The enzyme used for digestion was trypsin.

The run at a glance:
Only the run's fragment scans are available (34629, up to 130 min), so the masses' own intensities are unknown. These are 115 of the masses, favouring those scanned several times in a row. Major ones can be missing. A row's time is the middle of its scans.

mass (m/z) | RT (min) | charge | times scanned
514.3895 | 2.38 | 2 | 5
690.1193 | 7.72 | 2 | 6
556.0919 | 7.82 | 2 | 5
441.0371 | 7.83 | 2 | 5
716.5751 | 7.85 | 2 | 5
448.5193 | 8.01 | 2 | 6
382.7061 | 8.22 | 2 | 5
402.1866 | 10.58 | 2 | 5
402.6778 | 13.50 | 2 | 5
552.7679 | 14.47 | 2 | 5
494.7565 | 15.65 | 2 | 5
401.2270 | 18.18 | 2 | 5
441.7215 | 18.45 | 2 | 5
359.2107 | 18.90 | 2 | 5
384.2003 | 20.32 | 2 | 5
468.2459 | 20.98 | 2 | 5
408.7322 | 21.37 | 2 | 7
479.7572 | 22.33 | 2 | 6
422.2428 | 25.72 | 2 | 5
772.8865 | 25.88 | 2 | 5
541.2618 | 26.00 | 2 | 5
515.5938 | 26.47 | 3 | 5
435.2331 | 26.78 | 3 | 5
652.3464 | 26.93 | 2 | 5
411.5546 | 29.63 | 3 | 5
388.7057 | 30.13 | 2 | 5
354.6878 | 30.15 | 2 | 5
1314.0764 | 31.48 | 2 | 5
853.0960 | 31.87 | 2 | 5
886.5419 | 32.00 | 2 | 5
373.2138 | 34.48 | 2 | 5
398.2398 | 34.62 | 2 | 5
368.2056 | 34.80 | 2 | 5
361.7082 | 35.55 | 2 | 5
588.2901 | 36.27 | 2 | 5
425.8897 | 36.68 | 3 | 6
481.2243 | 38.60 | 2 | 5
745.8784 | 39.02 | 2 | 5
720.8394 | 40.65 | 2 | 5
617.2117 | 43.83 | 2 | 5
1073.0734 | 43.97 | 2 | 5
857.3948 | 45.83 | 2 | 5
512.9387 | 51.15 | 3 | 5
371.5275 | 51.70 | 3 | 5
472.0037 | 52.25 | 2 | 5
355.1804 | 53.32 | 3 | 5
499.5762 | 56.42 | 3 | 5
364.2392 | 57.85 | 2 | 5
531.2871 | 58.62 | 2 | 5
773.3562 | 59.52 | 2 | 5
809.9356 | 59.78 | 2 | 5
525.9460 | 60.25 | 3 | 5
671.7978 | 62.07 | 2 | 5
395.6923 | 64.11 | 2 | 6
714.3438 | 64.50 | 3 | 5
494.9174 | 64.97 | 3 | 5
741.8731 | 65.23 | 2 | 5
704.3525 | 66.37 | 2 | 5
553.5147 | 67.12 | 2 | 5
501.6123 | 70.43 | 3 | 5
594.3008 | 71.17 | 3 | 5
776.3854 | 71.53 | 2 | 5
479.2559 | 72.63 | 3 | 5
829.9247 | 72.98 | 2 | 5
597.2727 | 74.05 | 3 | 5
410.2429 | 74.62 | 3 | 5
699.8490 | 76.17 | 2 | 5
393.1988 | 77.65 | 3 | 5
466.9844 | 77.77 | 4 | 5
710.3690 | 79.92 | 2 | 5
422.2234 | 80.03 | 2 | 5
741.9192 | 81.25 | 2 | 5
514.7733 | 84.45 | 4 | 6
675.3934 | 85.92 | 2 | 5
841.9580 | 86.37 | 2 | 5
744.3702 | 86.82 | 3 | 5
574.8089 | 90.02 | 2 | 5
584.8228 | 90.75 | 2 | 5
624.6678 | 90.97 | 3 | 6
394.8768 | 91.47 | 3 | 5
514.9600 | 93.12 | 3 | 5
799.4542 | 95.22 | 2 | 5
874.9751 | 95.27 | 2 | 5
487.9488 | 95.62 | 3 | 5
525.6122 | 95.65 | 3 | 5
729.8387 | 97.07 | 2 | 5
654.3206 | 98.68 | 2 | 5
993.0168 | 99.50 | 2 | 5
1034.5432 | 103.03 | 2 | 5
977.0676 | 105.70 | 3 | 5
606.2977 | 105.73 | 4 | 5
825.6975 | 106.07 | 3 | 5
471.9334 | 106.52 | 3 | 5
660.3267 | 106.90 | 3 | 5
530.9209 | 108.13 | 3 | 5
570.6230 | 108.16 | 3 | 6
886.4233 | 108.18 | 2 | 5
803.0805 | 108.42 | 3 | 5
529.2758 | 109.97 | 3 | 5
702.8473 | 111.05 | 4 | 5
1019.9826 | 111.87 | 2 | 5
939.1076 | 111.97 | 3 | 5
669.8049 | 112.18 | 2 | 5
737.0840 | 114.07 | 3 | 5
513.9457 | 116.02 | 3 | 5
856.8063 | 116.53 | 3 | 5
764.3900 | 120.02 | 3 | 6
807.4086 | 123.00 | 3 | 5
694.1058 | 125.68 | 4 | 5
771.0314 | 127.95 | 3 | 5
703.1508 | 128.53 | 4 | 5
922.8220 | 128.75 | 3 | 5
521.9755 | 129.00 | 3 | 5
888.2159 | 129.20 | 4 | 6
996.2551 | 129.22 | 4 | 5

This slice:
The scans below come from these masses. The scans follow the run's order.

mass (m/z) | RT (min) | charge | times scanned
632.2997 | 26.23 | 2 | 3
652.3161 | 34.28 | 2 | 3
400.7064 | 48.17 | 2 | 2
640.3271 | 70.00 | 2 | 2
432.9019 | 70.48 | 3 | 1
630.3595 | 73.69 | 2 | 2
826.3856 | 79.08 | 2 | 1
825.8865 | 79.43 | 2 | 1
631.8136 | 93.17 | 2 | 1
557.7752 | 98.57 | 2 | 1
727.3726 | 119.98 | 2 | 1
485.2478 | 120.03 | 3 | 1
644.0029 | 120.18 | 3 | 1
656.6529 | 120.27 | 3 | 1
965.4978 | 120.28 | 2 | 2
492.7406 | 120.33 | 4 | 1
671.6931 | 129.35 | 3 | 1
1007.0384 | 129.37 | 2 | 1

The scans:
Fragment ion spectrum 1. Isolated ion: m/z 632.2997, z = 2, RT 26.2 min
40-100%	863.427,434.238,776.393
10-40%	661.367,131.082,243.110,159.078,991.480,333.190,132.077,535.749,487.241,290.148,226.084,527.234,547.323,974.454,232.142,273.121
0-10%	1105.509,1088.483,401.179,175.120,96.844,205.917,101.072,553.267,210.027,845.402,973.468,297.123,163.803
Annotation:
175.120,y1 +R
232.142,y2 +G
333.190,y3 +T
434.238,y4 +T
547.323,y5 +I
661.367,y6 +N
776.393,y7 +D
863.427,y8 +S
991.480,y9 +Q
553.267,y10(2+) +N
159.078,b2 +SA
273.121,b3 +N
401.179,b4 +Q
973.468,y9-H2O
974.454,y9-NH3
487.241,y9-H2O(2+)
131.082,a2
243.110,int NQ
101.072,Imm-Q
Peptide candidates:
  SANQSDNITTGR - 99%

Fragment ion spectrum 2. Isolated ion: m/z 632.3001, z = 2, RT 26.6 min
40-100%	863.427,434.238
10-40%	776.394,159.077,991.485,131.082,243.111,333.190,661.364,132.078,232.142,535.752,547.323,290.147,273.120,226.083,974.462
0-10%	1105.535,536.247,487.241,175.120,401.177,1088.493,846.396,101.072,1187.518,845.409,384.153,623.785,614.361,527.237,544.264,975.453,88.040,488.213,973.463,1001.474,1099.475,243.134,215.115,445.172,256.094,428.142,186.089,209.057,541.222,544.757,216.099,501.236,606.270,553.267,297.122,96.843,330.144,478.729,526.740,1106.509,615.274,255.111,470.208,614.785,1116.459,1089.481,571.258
The same precursor as scan 1 and at about the same time. Shared peaks include that scan's y3, y4, y5, y6, y7, y8, y9 and y10(2+).
Annotation:
175.120,y1 +R
232.142,y2 +G
333.190,y3 +T
434.238,y4 +T
547.323,y5 +I
661.364,y6 +N
776.394,y7 +D
863.427,y8 +S
991.485,y9 +Q
1105.535,y10 +N
553.267,y10(2+)
159.077,b2 +SA
273.120,b3 +N
401.177,b4 +Q
488.213,b5 +S
1089.481,b11
215.115,y2-NH3
845.409,y8-H2O
846.396,y8-NH3
974.462,y9-NH3
487.241,y9-H2O(2+)
1088.493,y10-NH3
544.264,y10-H2O(2+)
544.757,y10-NH3(2+)
255.111,b3-H2O
256.094,b3-NH3
384.153,b4-NH3
131.082,a2
623.785,prec-NH3(2+)
186.089,int AN
216.099,int QS
243.111,int NQ
330.144,int NQS
445.172,int NQSD
88.040,Imm-D
101.072,Imm-Q
Peptide candidates:
  SANQSDNITTGR - 99%

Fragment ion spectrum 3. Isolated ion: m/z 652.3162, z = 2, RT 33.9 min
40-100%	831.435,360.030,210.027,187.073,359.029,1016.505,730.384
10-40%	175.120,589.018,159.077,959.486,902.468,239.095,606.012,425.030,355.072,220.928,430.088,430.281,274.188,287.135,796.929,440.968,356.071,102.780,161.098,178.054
Annotation:
175.120,y1 +R
274.188,y2 +V
430.281,y4 +GV
730.384,y7 +DNA
831.435,y8 +T
902.468,y9 +A
959.486,y10 +G
1016.505,y11 +G
187.073,b2 +GE
159.077,a2
287.135,int TGGA
Peptide candidates:
  GETGGATDNAGVVR - 99%

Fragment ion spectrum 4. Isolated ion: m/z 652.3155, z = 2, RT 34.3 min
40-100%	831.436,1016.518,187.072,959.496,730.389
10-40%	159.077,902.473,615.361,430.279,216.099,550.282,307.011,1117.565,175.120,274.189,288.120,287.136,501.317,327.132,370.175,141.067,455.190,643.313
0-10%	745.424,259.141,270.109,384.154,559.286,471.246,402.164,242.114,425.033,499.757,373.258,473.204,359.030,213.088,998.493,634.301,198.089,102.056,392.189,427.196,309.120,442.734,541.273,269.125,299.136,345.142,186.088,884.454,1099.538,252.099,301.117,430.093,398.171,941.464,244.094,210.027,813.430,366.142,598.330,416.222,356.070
The same precursor as scan 3 and at about the same time. The peaks in common include scan 3's y1, y2, y4, y7, y8, y9, y10 and y11.
Annotation:
175.120,y1 +R
274.189,y2 +V
373.258,y3 +V
430.279,y4 +G
501.317,y5 +A
615.361,y6 +N
730.389,y7 +D
831.436,y8 +T
416.222,y8(2+)
902.473,y9 +A
959.496,y10 +G
1016.518,y11 +G
1117.565,y12 +T
559.286,y12(2+)
187.072,b2 +GE
288.120,b3 +T
345.142,b4 +G
402.164,b5 +G
473.204,b6 +A
598.330,y6-NH3
813.430,y8-H2O
442.734,y9-H2O(2+)
471.246,y10-H2O(2+)
499.757,y11-H2O(2+)
550.282,y12-H2O(2+)
270.109,b3-H2O
327.132,b4-H2O
384.154,b5-H2O
455.190,b6-H2O
159.077,a2
643.313,prec-H2O(2+)
186.088,int NA
198.089,int TGG-H2O
216.099,int TGG
287.136,int TGGA
301.117,int DNA
102.056,Imm-E
Peptide candidates:
  GETGGATDNAGVVR - 99%

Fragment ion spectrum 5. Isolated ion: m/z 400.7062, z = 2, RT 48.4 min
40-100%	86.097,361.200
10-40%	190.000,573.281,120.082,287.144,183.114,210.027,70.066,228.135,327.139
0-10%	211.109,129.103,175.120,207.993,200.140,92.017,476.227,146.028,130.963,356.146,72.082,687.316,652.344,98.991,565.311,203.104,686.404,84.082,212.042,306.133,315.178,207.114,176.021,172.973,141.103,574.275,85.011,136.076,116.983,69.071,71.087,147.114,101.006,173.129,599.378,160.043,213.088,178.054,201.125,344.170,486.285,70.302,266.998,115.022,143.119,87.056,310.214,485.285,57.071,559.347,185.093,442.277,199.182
Annotation: -
Peptide candidates: none found

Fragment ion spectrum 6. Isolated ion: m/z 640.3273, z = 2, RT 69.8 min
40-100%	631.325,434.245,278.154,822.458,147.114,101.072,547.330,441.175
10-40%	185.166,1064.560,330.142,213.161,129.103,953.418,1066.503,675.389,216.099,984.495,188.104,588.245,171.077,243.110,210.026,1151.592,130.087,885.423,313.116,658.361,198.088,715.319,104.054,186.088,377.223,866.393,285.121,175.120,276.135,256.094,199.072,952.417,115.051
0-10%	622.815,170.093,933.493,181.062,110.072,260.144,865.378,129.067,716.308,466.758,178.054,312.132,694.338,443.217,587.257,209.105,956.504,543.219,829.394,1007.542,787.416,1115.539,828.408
Annotation:
147.114,y1 +K
278.154,y2 +M
377.223,y3 +V
434.245,y4 +G
547.330,y5 +I
675.389,y6 +Q
822.458,y7 +F
1007.542,y9 +GQ
1064.560,y10 +G
1151.592,y11 +S
216.099,b2 +QS
330.142,b4 +GG
129.103,y1-H2O
130.087,y1-NH3
260.144,y2-H2O
658.361,y6-NH3
933.493,y8-NH3
198.088,b2-H2O
199.072,b2-NH3
256.094,b3-NH3
312.132,b4-H2O
313.116,b4-NH3
441.175,b5-NH3
587.257,b6-H2O
588.245,b6-NH3
715.319,b7-H2O
716.308,b7-NH3
828.408,b8-H2O
829.394,b8-NH3
885.423,b9-H2O
984.495,b10-H2O
1115.539,b11-H2O
101.072,a1
188.104,a2
631.325,prec-H2O(2+)
115.051,int GG
186.088,int GQ
243.110,int GGQ
276.135,int QF
104.054,Imm-M
Peptide candidates:
  QSGGQFQIGVMK - 99%

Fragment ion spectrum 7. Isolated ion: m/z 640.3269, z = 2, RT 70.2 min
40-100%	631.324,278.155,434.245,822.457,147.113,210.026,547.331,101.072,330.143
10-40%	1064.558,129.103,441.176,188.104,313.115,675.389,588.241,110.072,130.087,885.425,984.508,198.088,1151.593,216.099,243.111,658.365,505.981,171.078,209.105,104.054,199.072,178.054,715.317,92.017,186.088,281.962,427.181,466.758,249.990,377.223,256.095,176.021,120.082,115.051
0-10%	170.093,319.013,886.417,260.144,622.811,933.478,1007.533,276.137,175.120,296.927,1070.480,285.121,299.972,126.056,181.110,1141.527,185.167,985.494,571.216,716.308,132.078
Same precursor as scan 6 and at about the same time. Recurring here: scan 6's y3, y4, y5, y6, y7, y9, y10 and y11.
Annotation:
147.113,y1 +K
278.155,y2 +M
377.223,y3 +V
434.245,y4 +G
547.331,y5 +I
675.389,y6 +Q
822.457,y7 +F
1007.533,y9 +GQ
1064.558,y10 +G
1151.593,y11 +S
216.099,b2 +QS
330.143,b4 +GG
129.103,y1-H2O
130.087,y1-NH3
260.144,y2-H2O
658.365,y6-NH3
198.088,b2-H2O
199.072,b2-NH3
256.095,b3-NH3
313.115,b4-NH3
441.176,b5-NH3
588.241,b6-NH3
715.317,b7-H2O
716.308,b7-NH3
885.425,b9-H2O
886.417,b9-NH3
101.072,a1
188.104,a2
631.324,prec-H2O(2+)
115.051,int GG
186.088,int GQ
243.111,int GGQ
276.137,int QF
104.054,Imm-M
120.082,Imm-F
Peptide candidates:
  QSGGQFQIGVMK - 99%

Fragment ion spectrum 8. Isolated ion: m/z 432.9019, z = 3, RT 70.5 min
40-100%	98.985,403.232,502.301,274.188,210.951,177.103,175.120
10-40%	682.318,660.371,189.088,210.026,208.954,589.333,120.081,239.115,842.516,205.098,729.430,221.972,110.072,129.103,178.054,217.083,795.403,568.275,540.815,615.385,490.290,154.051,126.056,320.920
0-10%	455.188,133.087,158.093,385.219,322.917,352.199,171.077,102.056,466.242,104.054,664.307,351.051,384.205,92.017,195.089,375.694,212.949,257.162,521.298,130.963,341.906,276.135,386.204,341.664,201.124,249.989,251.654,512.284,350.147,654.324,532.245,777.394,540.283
Annotation:
175.120,y1 +R
274.188,y2 +V
403.232,y3 +E
502.301,y4 +V
251.654,y4(2+)
615.385,y5 +I
729.430,y6 +N
842.516,y7 +L
490.290,y8(2+) +H
540.815,y9(2+) +T
217.083,b2 +SE
455.188,b4 +TH
568.275,b5 +L
682.318,b6 +N
341.664,b6(2+)
795.403,b7 +I
158.093,y1-NH3
257.162,y2-NH3
385.219,y3-H2O
386.204,y3-NH3
664.307,b6-H2O
777.394,b7-H2O
189.088,a2
540.283,a5
654.324,a6
239.115,int TH
352.199,int THL
466.242,int THLN
102.056,Imm-E
110.072,Imm-H
Peptide candidates:
  SETHLNIVEVR - 99%

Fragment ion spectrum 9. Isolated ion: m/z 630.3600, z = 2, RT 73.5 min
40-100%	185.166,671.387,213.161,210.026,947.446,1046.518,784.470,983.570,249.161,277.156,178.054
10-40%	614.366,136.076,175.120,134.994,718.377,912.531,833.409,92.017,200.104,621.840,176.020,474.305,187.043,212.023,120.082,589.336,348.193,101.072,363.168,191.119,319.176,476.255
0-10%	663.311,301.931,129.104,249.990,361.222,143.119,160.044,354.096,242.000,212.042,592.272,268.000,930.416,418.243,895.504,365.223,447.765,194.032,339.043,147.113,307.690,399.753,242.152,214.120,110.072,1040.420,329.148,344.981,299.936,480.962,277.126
Annotation:
175.120,y1 +R
319.176,y3 +SG
418.243,y4 +V
614.366,y6 +PV
307.690,y6(2+)
671.387,y7 +G
784.470,y8 +L
912.531,y9 +Q
983.570,y10 +A
277.156,b2 +IY
348.193,b3 +A
476.255,b4 +Q
589.336,b5 +L
895.504,y9-NH3
447.765,y9-H2O(2+)
249.161,a2
363.168,int YAQ
101.072,Imm-Q
136.076,Imm-Y
Peptide candidates:
  IYAQLGPVVSGR - 99%

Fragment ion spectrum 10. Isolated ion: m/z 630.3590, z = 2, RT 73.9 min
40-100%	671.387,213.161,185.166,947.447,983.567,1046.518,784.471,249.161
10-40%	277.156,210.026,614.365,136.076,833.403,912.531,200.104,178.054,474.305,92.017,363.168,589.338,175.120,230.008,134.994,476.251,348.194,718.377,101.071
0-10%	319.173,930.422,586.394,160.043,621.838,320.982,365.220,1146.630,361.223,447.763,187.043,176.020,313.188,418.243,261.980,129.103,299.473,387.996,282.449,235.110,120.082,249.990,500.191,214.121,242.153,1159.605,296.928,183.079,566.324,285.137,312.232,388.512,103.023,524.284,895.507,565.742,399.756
The same precursor as scan 9 and at about the same time. The peaks in common include that scan's y1, y3, y4, y6, y7, y8, y9 and y10.
Annotation:
175.120,y1 +R
319.173,y3 +SG
418.243,y4 +V
614.365,y6 +PV
671.387,y7 +G
784.471,y8 +L
912.531,y9 +Q
983.567,y10 +A
1146.630,y11 +Y
277.156,b2 +IY
348.194,b3 +A
476.251,b4 +Q
589.338,b5 +L
895.507,y9-NH3
447.763,y9-H2O(2+)
249.161,a2
200.104,int AQ
235.110,int YA
242.153,int QL
313.188,int AQL
363.168,int YAQ
101.071,Imm-Q
136.076,Imm-Y
Peptide candidates:
  IYAQLGPVVSGR - 99%

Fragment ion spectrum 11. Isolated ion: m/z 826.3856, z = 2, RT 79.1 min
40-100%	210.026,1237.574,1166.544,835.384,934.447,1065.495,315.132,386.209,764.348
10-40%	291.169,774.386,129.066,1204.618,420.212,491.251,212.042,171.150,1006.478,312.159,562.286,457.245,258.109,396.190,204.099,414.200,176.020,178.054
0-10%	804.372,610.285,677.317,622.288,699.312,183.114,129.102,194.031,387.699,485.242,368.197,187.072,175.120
Annotation:
291.169,y3 +SGK
420.212,y4 +E
491.251,y5 +A
562.286,y6 +A
677.317,y7 +D
764.348,y8 +S
835.384,y9 +A
934.447,y10 +V
1065.495,y11 +M
1166.544,y12 +T
1237.574,y13 +A
129.066,b2 +GA
258.109,b3 +E
315.132,b4 +G
414.200,b5 +V
485.242,b6 +A
129.102,y1-H2O
610.285,y13-H2O(2+)
396.190,b5-H2O
699.312,b8-H2O
386.209,a5
457.245,a6
187.072,int EG
Peptide candidates:
  GAEGVATMVASDAAESGK with an M+1 precursor - 99%

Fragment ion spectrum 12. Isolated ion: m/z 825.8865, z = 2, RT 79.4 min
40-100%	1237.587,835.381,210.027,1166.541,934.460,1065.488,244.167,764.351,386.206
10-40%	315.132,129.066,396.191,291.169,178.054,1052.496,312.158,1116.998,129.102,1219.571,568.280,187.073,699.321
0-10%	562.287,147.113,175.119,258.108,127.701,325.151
Annotation:
147.113,y1 +K
291.169,y3 +SG
562.287,y6 +AAE
764.351,y8 +SD
835.381,y9 +A
934.460,y10 +V
1065.488,y11 +M
1166.541,y12 +T
1237.587,y13 +A
129.066,b2 +GA
258.108,b3 +E
315.132,b4 +G
129.102,y1-H2O
1219.571,y13-H2O
396.191,b5-H2O
568.280,b7-H2O
699.321,b8-H2O
187.073,int EG
Peptide candidates:
  GAEGVATMVASDAAESGK - 99%

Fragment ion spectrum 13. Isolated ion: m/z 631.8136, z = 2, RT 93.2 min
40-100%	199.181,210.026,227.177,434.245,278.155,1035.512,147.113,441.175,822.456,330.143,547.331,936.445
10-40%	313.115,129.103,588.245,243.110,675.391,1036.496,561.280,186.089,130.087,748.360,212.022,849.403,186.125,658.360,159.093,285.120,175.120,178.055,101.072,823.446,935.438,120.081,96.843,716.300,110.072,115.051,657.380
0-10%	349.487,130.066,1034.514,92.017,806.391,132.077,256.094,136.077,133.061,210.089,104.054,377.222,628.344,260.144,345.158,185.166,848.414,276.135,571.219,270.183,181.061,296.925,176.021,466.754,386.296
Compared with scan 7, the neutral mass is about 17.03 Da lighter. Shared peaks include scan 7's y1, y2, y3, y4, y5, y6 and y7. Shifted by that mass: that scan's b4 to 313.115.
Annotation:
147.113,y1 +K
278.155,y2 +M
377.222,y3 +V
434.245,y4 +G
547.331,y5 +I
675.391,y6 +Q
822.456,y7 +F
256.094,b3 +(pyro)-QSG
313.115,b4 +G
441.175,b5 +Q
588.245,b6 +F
716.300,b7 +Q
129.103,y1-H2O
130.087,y1-NH3
260.144,y2-H2O
658.360,y6-NH3
181.061,b2-H2O
571.219,b6-NH3
285.120,a4
243.110,int GGQ
270.183,int IGV
330.143,int SGGQ
101.072,Imm-Q
104.054,Imm-M
120.081,Imm-F
Peptide candidates:
  (pyro)-QSGGQFQIGVMK - 99%
Probable second peptide in the scan: LIVSTWGGNWK [z=2] - b2 227.177, y5 561.280, y7 848.414, y8 935.438, y9 1034.514

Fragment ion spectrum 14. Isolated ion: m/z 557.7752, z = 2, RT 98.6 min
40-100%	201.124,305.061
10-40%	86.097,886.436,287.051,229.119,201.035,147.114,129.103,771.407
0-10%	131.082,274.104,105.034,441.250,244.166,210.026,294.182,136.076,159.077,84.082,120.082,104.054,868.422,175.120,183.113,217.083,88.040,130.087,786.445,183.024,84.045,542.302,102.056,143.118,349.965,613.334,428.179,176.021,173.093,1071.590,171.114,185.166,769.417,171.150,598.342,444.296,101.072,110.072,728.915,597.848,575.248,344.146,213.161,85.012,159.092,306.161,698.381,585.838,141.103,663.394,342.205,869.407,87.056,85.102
Annotation:
147.114,y1 +K
294.182,y2 +F
441.250,y3 +F
542.302,y4 +T
613.334,y5 +A
771.407,y7 +GT
886.436,y8 +D
229.119,b2 +DL
344.146,b3 +D
129.103,y1-H2O
130.087,y1-NH3
868.422,y8-H2O
869.407,y8-NH3
88.040,a1
201.124,a2
131.082,int GT-CO
159.077,int GT
173.093,int TA
274.104,int DGT
84.082,Imm-K-NH3
86.097,Imm-L/I
120.082,Imm-F
Peptide candidates:
  DLDGTATFFK - 99%

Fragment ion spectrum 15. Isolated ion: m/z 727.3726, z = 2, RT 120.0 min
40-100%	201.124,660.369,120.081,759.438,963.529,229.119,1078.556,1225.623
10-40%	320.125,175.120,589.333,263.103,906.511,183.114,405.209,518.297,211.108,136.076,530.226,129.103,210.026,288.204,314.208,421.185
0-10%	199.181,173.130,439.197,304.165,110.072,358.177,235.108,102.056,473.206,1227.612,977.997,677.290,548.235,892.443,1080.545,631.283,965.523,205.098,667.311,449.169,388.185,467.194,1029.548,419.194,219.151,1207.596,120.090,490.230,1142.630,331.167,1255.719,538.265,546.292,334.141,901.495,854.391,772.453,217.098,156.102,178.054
Annotation:
175.120,y1 +R
304.165,y2 +E
405.209,y3 +T
518.297,y4 +I
589.333,y5 +A
660.369,y6 +A
759.438,y7 +V
906.511,y8 +F
963.529,y9 +G
1078.556,y10 +D
1225.623,y11 +F
229.119,b2 +EV
548.235,b5 +FDG
388.185,y3-NH3
211.108,b2-H2O
358.177,b3-H2O
473.206,b4-H2O
530.226,b5-H2O
677.290,b6-H2O
102.056,a1
201.124,a2
205.098,int GF
235.108,int FD-CO
263.103,int FD
320.125,int FDG
419.194,int VFDG
467.194,int FDGF
120.081,Imm-F
Peptide candidates:
  EVFDGFVAAITER - 99%

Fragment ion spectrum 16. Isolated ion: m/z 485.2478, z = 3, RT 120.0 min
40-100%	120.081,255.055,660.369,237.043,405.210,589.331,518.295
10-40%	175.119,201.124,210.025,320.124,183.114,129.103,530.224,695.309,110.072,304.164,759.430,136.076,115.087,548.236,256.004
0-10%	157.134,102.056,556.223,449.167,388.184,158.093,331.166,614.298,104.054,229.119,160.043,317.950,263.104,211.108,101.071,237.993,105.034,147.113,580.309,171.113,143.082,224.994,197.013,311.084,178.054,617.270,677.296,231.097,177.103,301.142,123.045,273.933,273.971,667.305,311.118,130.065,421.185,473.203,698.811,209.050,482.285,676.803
The same neutral mass as scan 15, at another charge and at about the same time. Recurring here: scan 15's b2, b5, y1, y2, y3, y4, y5 and y6.
Annotation:
175.119,y1 +R
304.164,y2 +E
405.210,y3 +T
518.295,y4 +I
589.331,y5 +A
660.369,y6 +A
229.119,b2 +EV
548.236,b5 +FDG
695.309,b6 +F
158.093,y1-NH3
388.184,y3-NH3
211.108,b2-H2O
473.203,b4-H2O
530.224,b5-H2O
677.296,b6-H2O
102.056,a1
201.124,a2
115.087,int AA-CO
143.082,int AA
171.113,int VA
231.097,int TE
263.104,int FD
320.124,int FDG
120.081,Imm-F
Peptide candidates:
  EVFDGFVAAITER - 99%

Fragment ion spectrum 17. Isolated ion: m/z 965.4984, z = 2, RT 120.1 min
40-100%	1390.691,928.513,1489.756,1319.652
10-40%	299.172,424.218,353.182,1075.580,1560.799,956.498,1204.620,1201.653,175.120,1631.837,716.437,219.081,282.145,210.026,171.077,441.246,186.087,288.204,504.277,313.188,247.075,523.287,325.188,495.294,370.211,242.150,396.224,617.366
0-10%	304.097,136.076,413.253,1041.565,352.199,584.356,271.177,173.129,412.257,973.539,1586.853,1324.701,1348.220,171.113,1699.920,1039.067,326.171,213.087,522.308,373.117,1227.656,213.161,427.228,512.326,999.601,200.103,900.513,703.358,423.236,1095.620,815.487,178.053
Annotation:
175.120,y1 +R
288.204,y2 +I
504.277,y4 +SE
617.366,y5 +I
716.437,y6 +V
928.513,y8 +PD
1075.580,y9 +F
1204.620,y10 +E
1319.652,y11 +D
1390.691,y12 +A
1489.756,y13 +V
1560.799,y14 +A
1631.837,y15 +A
186.087,b2 +QG
299.172,b3 +L
370.211,b4 +A
441.246,b5 +A
282.145,b3-NH3
352.199,b4-H2O
353.182,b4-NH3
423.236,b5-H2O
424.218,b5-NH3
522.308,b6-H2O
523.287,b6-NH3
271.177,a3
413.253,a5
956.498,prec-H2O(2+)
171.113,int GL
213.087,int PD
213.161,int VI
242.150,int GLA
313.188,int GLAA
Peptide candidates:
  QGLAAVADEFPDVISEIR - 99%

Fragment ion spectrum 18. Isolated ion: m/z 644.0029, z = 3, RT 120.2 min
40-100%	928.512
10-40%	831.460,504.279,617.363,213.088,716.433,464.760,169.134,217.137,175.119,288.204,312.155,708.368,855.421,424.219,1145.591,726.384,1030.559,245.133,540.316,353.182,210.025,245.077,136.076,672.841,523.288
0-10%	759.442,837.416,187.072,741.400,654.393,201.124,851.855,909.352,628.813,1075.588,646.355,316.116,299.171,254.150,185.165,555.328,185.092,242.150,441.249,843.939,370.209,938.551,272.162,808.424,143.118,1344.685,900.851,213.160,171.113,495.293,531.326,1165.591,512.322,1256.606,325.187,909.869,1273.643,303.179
Same neutral mass as scan 17, at another charge and at about the same time. Recurring here: scan 17's b5, y1, y2, y4, y5, y6, y8 and y9.
Annotation:
175.119,y1 +R
288.204,y2 +I
504.279,y4 +SE
617.363,y5 +I
716.433,y6 +V
831.460,y7 +D
928.512,y8 +P
464.760,y8(2+)
1075.588,y9 +F
299.171,b3 +QGL
370.209,b4 +A
441.249,b5 +A
540.316,b6 +V
726.384,b8 +AD
855.421,b9 +E
353.182,b4-NH3
424.219,b5-NH3
523.288,b6-NH3
708.368,b8-H2O
837.416,b9-H2O
512.322,a6
143.118,int GL-CO
171.113,int GL
185.092,int PD-CO
185.165,int VI-CO
187.072,int AD
201.124,int IS
213.088,int PD
213.160,int VI
242.150,int GLA
245.077,int DE
312.155,int PDV
316.116,int ADE
Peptide candidates:
  QGLAAVADEFPDVISEIR - 99%
Probable second peptide in the scan: LMASLAAQDGDVIDDKLR [z=3] - b2 245.133, y4 531.326, y5 646.355, y6 759.442, y9 1030.559, y11 1273.643, y12 1344.685

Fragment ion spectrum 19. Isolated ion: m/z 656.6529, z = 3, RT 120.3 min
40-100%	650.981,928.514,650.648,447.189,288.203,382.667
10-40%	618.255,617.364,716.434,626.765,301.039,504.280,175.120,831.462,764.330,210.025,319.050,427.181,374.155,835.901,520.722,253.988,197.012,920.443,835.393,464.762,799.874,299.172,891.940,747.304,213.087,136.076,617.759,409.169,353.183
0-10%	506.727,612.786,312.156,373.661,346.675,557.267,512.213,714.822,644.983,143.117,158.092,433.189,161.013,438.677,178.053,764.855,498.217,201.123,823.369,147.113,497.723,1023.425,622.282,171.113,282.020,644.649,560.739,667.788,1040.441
Relative to scan 18, the neutral mass is about 37.95 Da heavier. The peaks in common include that scan's y1, y2, y4, y5, y6, y7, y8 and y8(2+). Shifted by that mass: scan 18's b8 to 764.330.
Annotation:
175.120,y1 +R
288.203,y2 +I
504.280,y4 +SE
617.364,y5 +I
716.434,y6 +V
831.462,y7 +D
928.514,y8 +P
464.762,y8(2+)
714.822,y12(2+)
799.874,y14(2+) +AV
835.393,y15(2+) +A
557.267,y15(3+)
891.940,y16(2+) +L
920.443,y17(2+) +G
299.172,b3 +QGL
764.330,b8
1040.441,b10 +EF
353.183,b4-NH3
747.304,b8-NH3
1023.425,b10-NH3
158.092,a2
650.648,prec-H2O(3+)
650.981,prec-NH3(3+)
143.117,int GL-CO
171.113,int GL
201.123,int IS
213.087,int PD
312.156,int PDV
835.901,y15(2+) isotope
Peptide candidates:
  QGLAAVADEFPDVISEIR and a potassium ion in place of a proton (+37.956 Da), position not fixed by the fragments - 90%

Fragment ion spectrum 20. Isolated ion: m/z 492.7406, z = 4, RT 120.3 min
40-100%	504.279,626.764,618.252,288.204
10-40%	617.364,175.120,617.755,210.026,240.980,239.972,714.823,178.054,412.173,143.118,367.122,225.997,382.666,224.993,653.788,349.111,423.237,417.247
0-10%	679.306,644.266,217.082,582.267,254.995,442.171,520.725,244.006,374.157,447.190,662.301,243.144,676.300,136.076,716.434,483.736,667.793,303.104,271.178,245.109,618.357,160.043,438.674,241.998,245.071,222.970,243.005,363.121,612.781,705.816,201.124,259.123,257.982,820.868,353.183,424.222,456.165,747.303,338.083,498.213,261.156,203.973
Annotation:
175.120,y1 +R
288.204,y2 +I
417.247,y3 +E
504.279,y4 +S
617.364,y5 +I
716.434,y6 +V
679.306,y11(2+)
714.823,y12(2+) +A
705.816,y12-H2O(2+)
353.183,b4-NH3
423.237,b5-H2O
424.222,b5-NH3
747.303,b8-NH3
271.178,a3
Peptide candidates:
  QGLAAVADEFPDVISEIR plus a calcium ion in place of two protons (+37.947 Da), site not determined - 40%

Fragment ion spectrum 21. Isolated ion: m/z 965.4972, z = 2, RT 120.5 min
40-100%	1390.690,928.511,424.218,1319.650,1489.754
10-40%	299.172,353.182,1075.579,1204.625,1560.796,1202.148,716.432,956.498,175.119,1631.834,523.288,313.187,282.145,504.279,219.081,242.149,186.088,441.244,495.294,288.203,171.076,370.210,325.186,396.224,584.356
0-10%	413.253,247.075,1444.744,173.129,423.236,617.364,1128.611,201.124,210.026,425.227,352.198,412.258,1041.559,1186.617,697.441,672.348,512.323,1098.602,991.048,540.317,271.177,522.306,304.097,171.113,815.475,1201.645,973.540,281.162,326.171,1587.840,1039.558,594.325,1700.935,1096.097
The same precursor as scan 17 and at about the same time. Recurring here: that scan's y8, y9, y10, y11, y12, y13, y14 and y15.
Annotation:
175.119,y1 +R
288.203,y2 +I
504.279,y4 +SE
617.364,y5 +I
716.432,y6 +V
928.511,y8 +PD
1075.579,y9 +F
1204.625,y10 +E
1319.650,y11 +D
1390.690,y12 +A
1489.754,y13 +V
1560.796,y14 +A
1631.834,y15 +A
186.088,b2 +QG
299.172,b3 +L
370.210,b4 +A
441.244,b5 +A
540.317,b6 +V
1186.617,y10-H2O
281.162,b3-H2O
282.145,b3-NH3
352.198,b4-H2O
353.182,b4-NH3
423.236,b5-H2O
424.218,b5-NH3
522.306,b6-H2O
523.288,b6-NH3
594.325,b7-NH3
271.177,a3
413.253,a5
512.323,a6
956.498,prec-H2O(2+)
171.113,int GL
173.129,int IS-CO
201.124,int IS
242.149,int GLA
313.187,int GLAA
Peptide candidates:
  QGLAAVADEFPDVISEIR - 99%

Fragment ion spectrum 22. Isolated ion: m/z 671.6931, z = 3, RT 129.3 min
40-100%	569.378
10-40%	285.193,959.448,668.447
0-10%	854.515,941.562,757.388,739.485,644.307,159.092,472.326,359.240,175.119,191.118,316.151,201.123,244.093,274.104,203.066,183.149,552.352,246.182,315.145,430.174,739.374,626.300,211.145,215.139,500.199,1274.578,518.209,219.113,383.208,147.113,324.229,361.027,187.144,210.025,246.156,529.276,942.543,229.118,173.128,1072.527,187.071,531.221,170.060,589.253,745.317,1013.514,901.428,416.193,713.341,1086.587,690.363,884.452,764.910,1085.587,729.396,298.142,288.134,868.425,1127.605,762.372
Annotation:
175.119,y1 +R
246.156,y2 +A
359.240,y3 +L
472.326,y4 +L
569.378,y5 +P
285.193,y5(2+)
668.447,y6 +V
739.485,y7 +A
854.515,y8 +D
215.139,b2 +LT
529.276,b4 +WQ
644.307,b5 +D
757.388,b6 +I
959.448,b8 +SD
1072.527,b9 +L
1274.578,b11 +SD
552.352,y5-NH3
383.208,b3-H2O
626.300,b5-H2O
739.374,b6-H2O
187.144,a2
729.396,a6
173.128,int IS-CO
183.149,int PL-CO
187.071,int DA
201.123,int IS
203.066,int SD
211.145,int PL
229.118,int DI
244.093,int QD
274.104,int SDA
288.134,int TW
298.142,int DIS-H2O
315.145,int WQ
316.151,int DIS
324.229,int PLL
416.193,int TWQ
430.174,int WQD
531.221,int TWQD
159.092,Imm-W
Peptide candidates:
  LTWQDISDLSDAVPLLAR - 99%

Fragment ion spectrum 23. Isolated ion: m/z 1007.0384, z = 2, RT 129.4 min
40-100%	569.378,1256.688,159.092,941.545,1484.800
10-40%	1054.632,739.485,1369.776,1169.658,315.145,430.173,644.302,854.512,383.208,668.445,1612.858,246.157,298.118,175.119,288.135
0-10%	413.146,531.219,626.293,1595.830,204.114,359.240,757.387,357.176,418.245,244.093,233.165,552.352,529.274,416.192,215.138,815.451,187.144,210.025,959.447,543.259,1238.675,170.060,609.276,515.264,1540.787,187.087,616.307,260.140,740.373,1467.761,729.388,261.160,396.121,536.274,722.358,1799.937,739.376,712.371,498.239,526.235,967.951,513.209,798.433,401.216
The same neutral mass as scan 22, at another charge and at about the same time. Recurring here: that scan's b8, y1, y2, y3, y5, y6, y7 and y8.
Annotation:
175.119,y1 +R
246.157,y2 +A
359.240,y3 +L
569.378,y5 +PL
668.445,y6 +V
739.485,y7 +A
854.512,y8 +D
941.545,y9 +S
1054.632,y10 +L
1169.658,y11 +D
1256.688,y12 +S
1369.776,y13 +I
1484.800,y14 +D
1612.858,y15 +Q
215.138,b2 +LT
401.216,b3 +W
529.274,b4 +Q
644.302,b5 +D
757.387,b6 +I
959.447,b8 +SD
552.352,y5-NH3
1238.675,y12-H2O
1467.761,y14-NH3
1595.830,y15-NH3
383.208,b3-H2O
626.293,b5-H2O
739.376,b6-H2O
740.373,b6-NH3
187.144,a2
616.307,a5
244.093,int QD
260.140,int TW-CO
288.135,int TW
315.145,int WQ
357.176,int QDI
416.192,int TWQ
430.173,int WQD
531.219,int TWQD
543.259,int WQDI
159.092,Imm-W
Peptide candidates:
  LTWQDISDLSDAVPLLAR - 99%

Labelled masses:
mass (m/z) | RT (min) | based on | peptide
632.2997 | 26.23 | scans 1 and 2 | SANQSDNITTGR
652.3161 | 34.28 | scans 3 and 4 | GETGGATDNAGVVR
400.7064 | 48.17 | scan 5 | not assigned
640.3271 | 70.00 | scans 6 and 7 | QSGGQFQIGVMK
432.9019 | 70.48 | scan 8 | SETHLNIVEVR
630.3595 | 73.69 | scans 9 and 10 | IYAQLGPVVSGR
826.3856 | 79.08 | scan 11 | GAEGVATMVASDAAESGK with an M+1 precursor
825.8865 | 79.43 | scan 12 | GAEGVATMVASDAAESGK
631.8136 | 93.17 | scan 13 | (pyro)-QSGGQFQIGVMK
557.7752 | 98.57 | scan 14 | DLDGTATFFK
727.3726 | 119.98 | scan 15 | EVFDGFVAAITER
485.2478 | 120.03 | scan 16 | EVFDGFVAAITER
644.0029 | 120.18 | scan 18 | QGLAAVADEFPDVISEIR
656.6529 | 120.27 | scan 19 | QGLAAVADEFPDVISEIR and a potassium ion in place of a proton (+37.956 Da), position not fixed by the fragments
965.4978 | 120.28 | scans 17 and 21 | QGLAAVADEFPDVISEIR
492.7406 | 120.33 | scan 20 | QGLAAVADEFPDVISEIR with a calcium ion in place of two protons (+37.947 Da) (unlocalised) (only a guess)
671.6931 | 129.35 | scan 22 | LTWQDISDLSDAVPLLAR
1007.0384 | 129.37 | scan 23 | LTWQDISDLSDAVPLLAR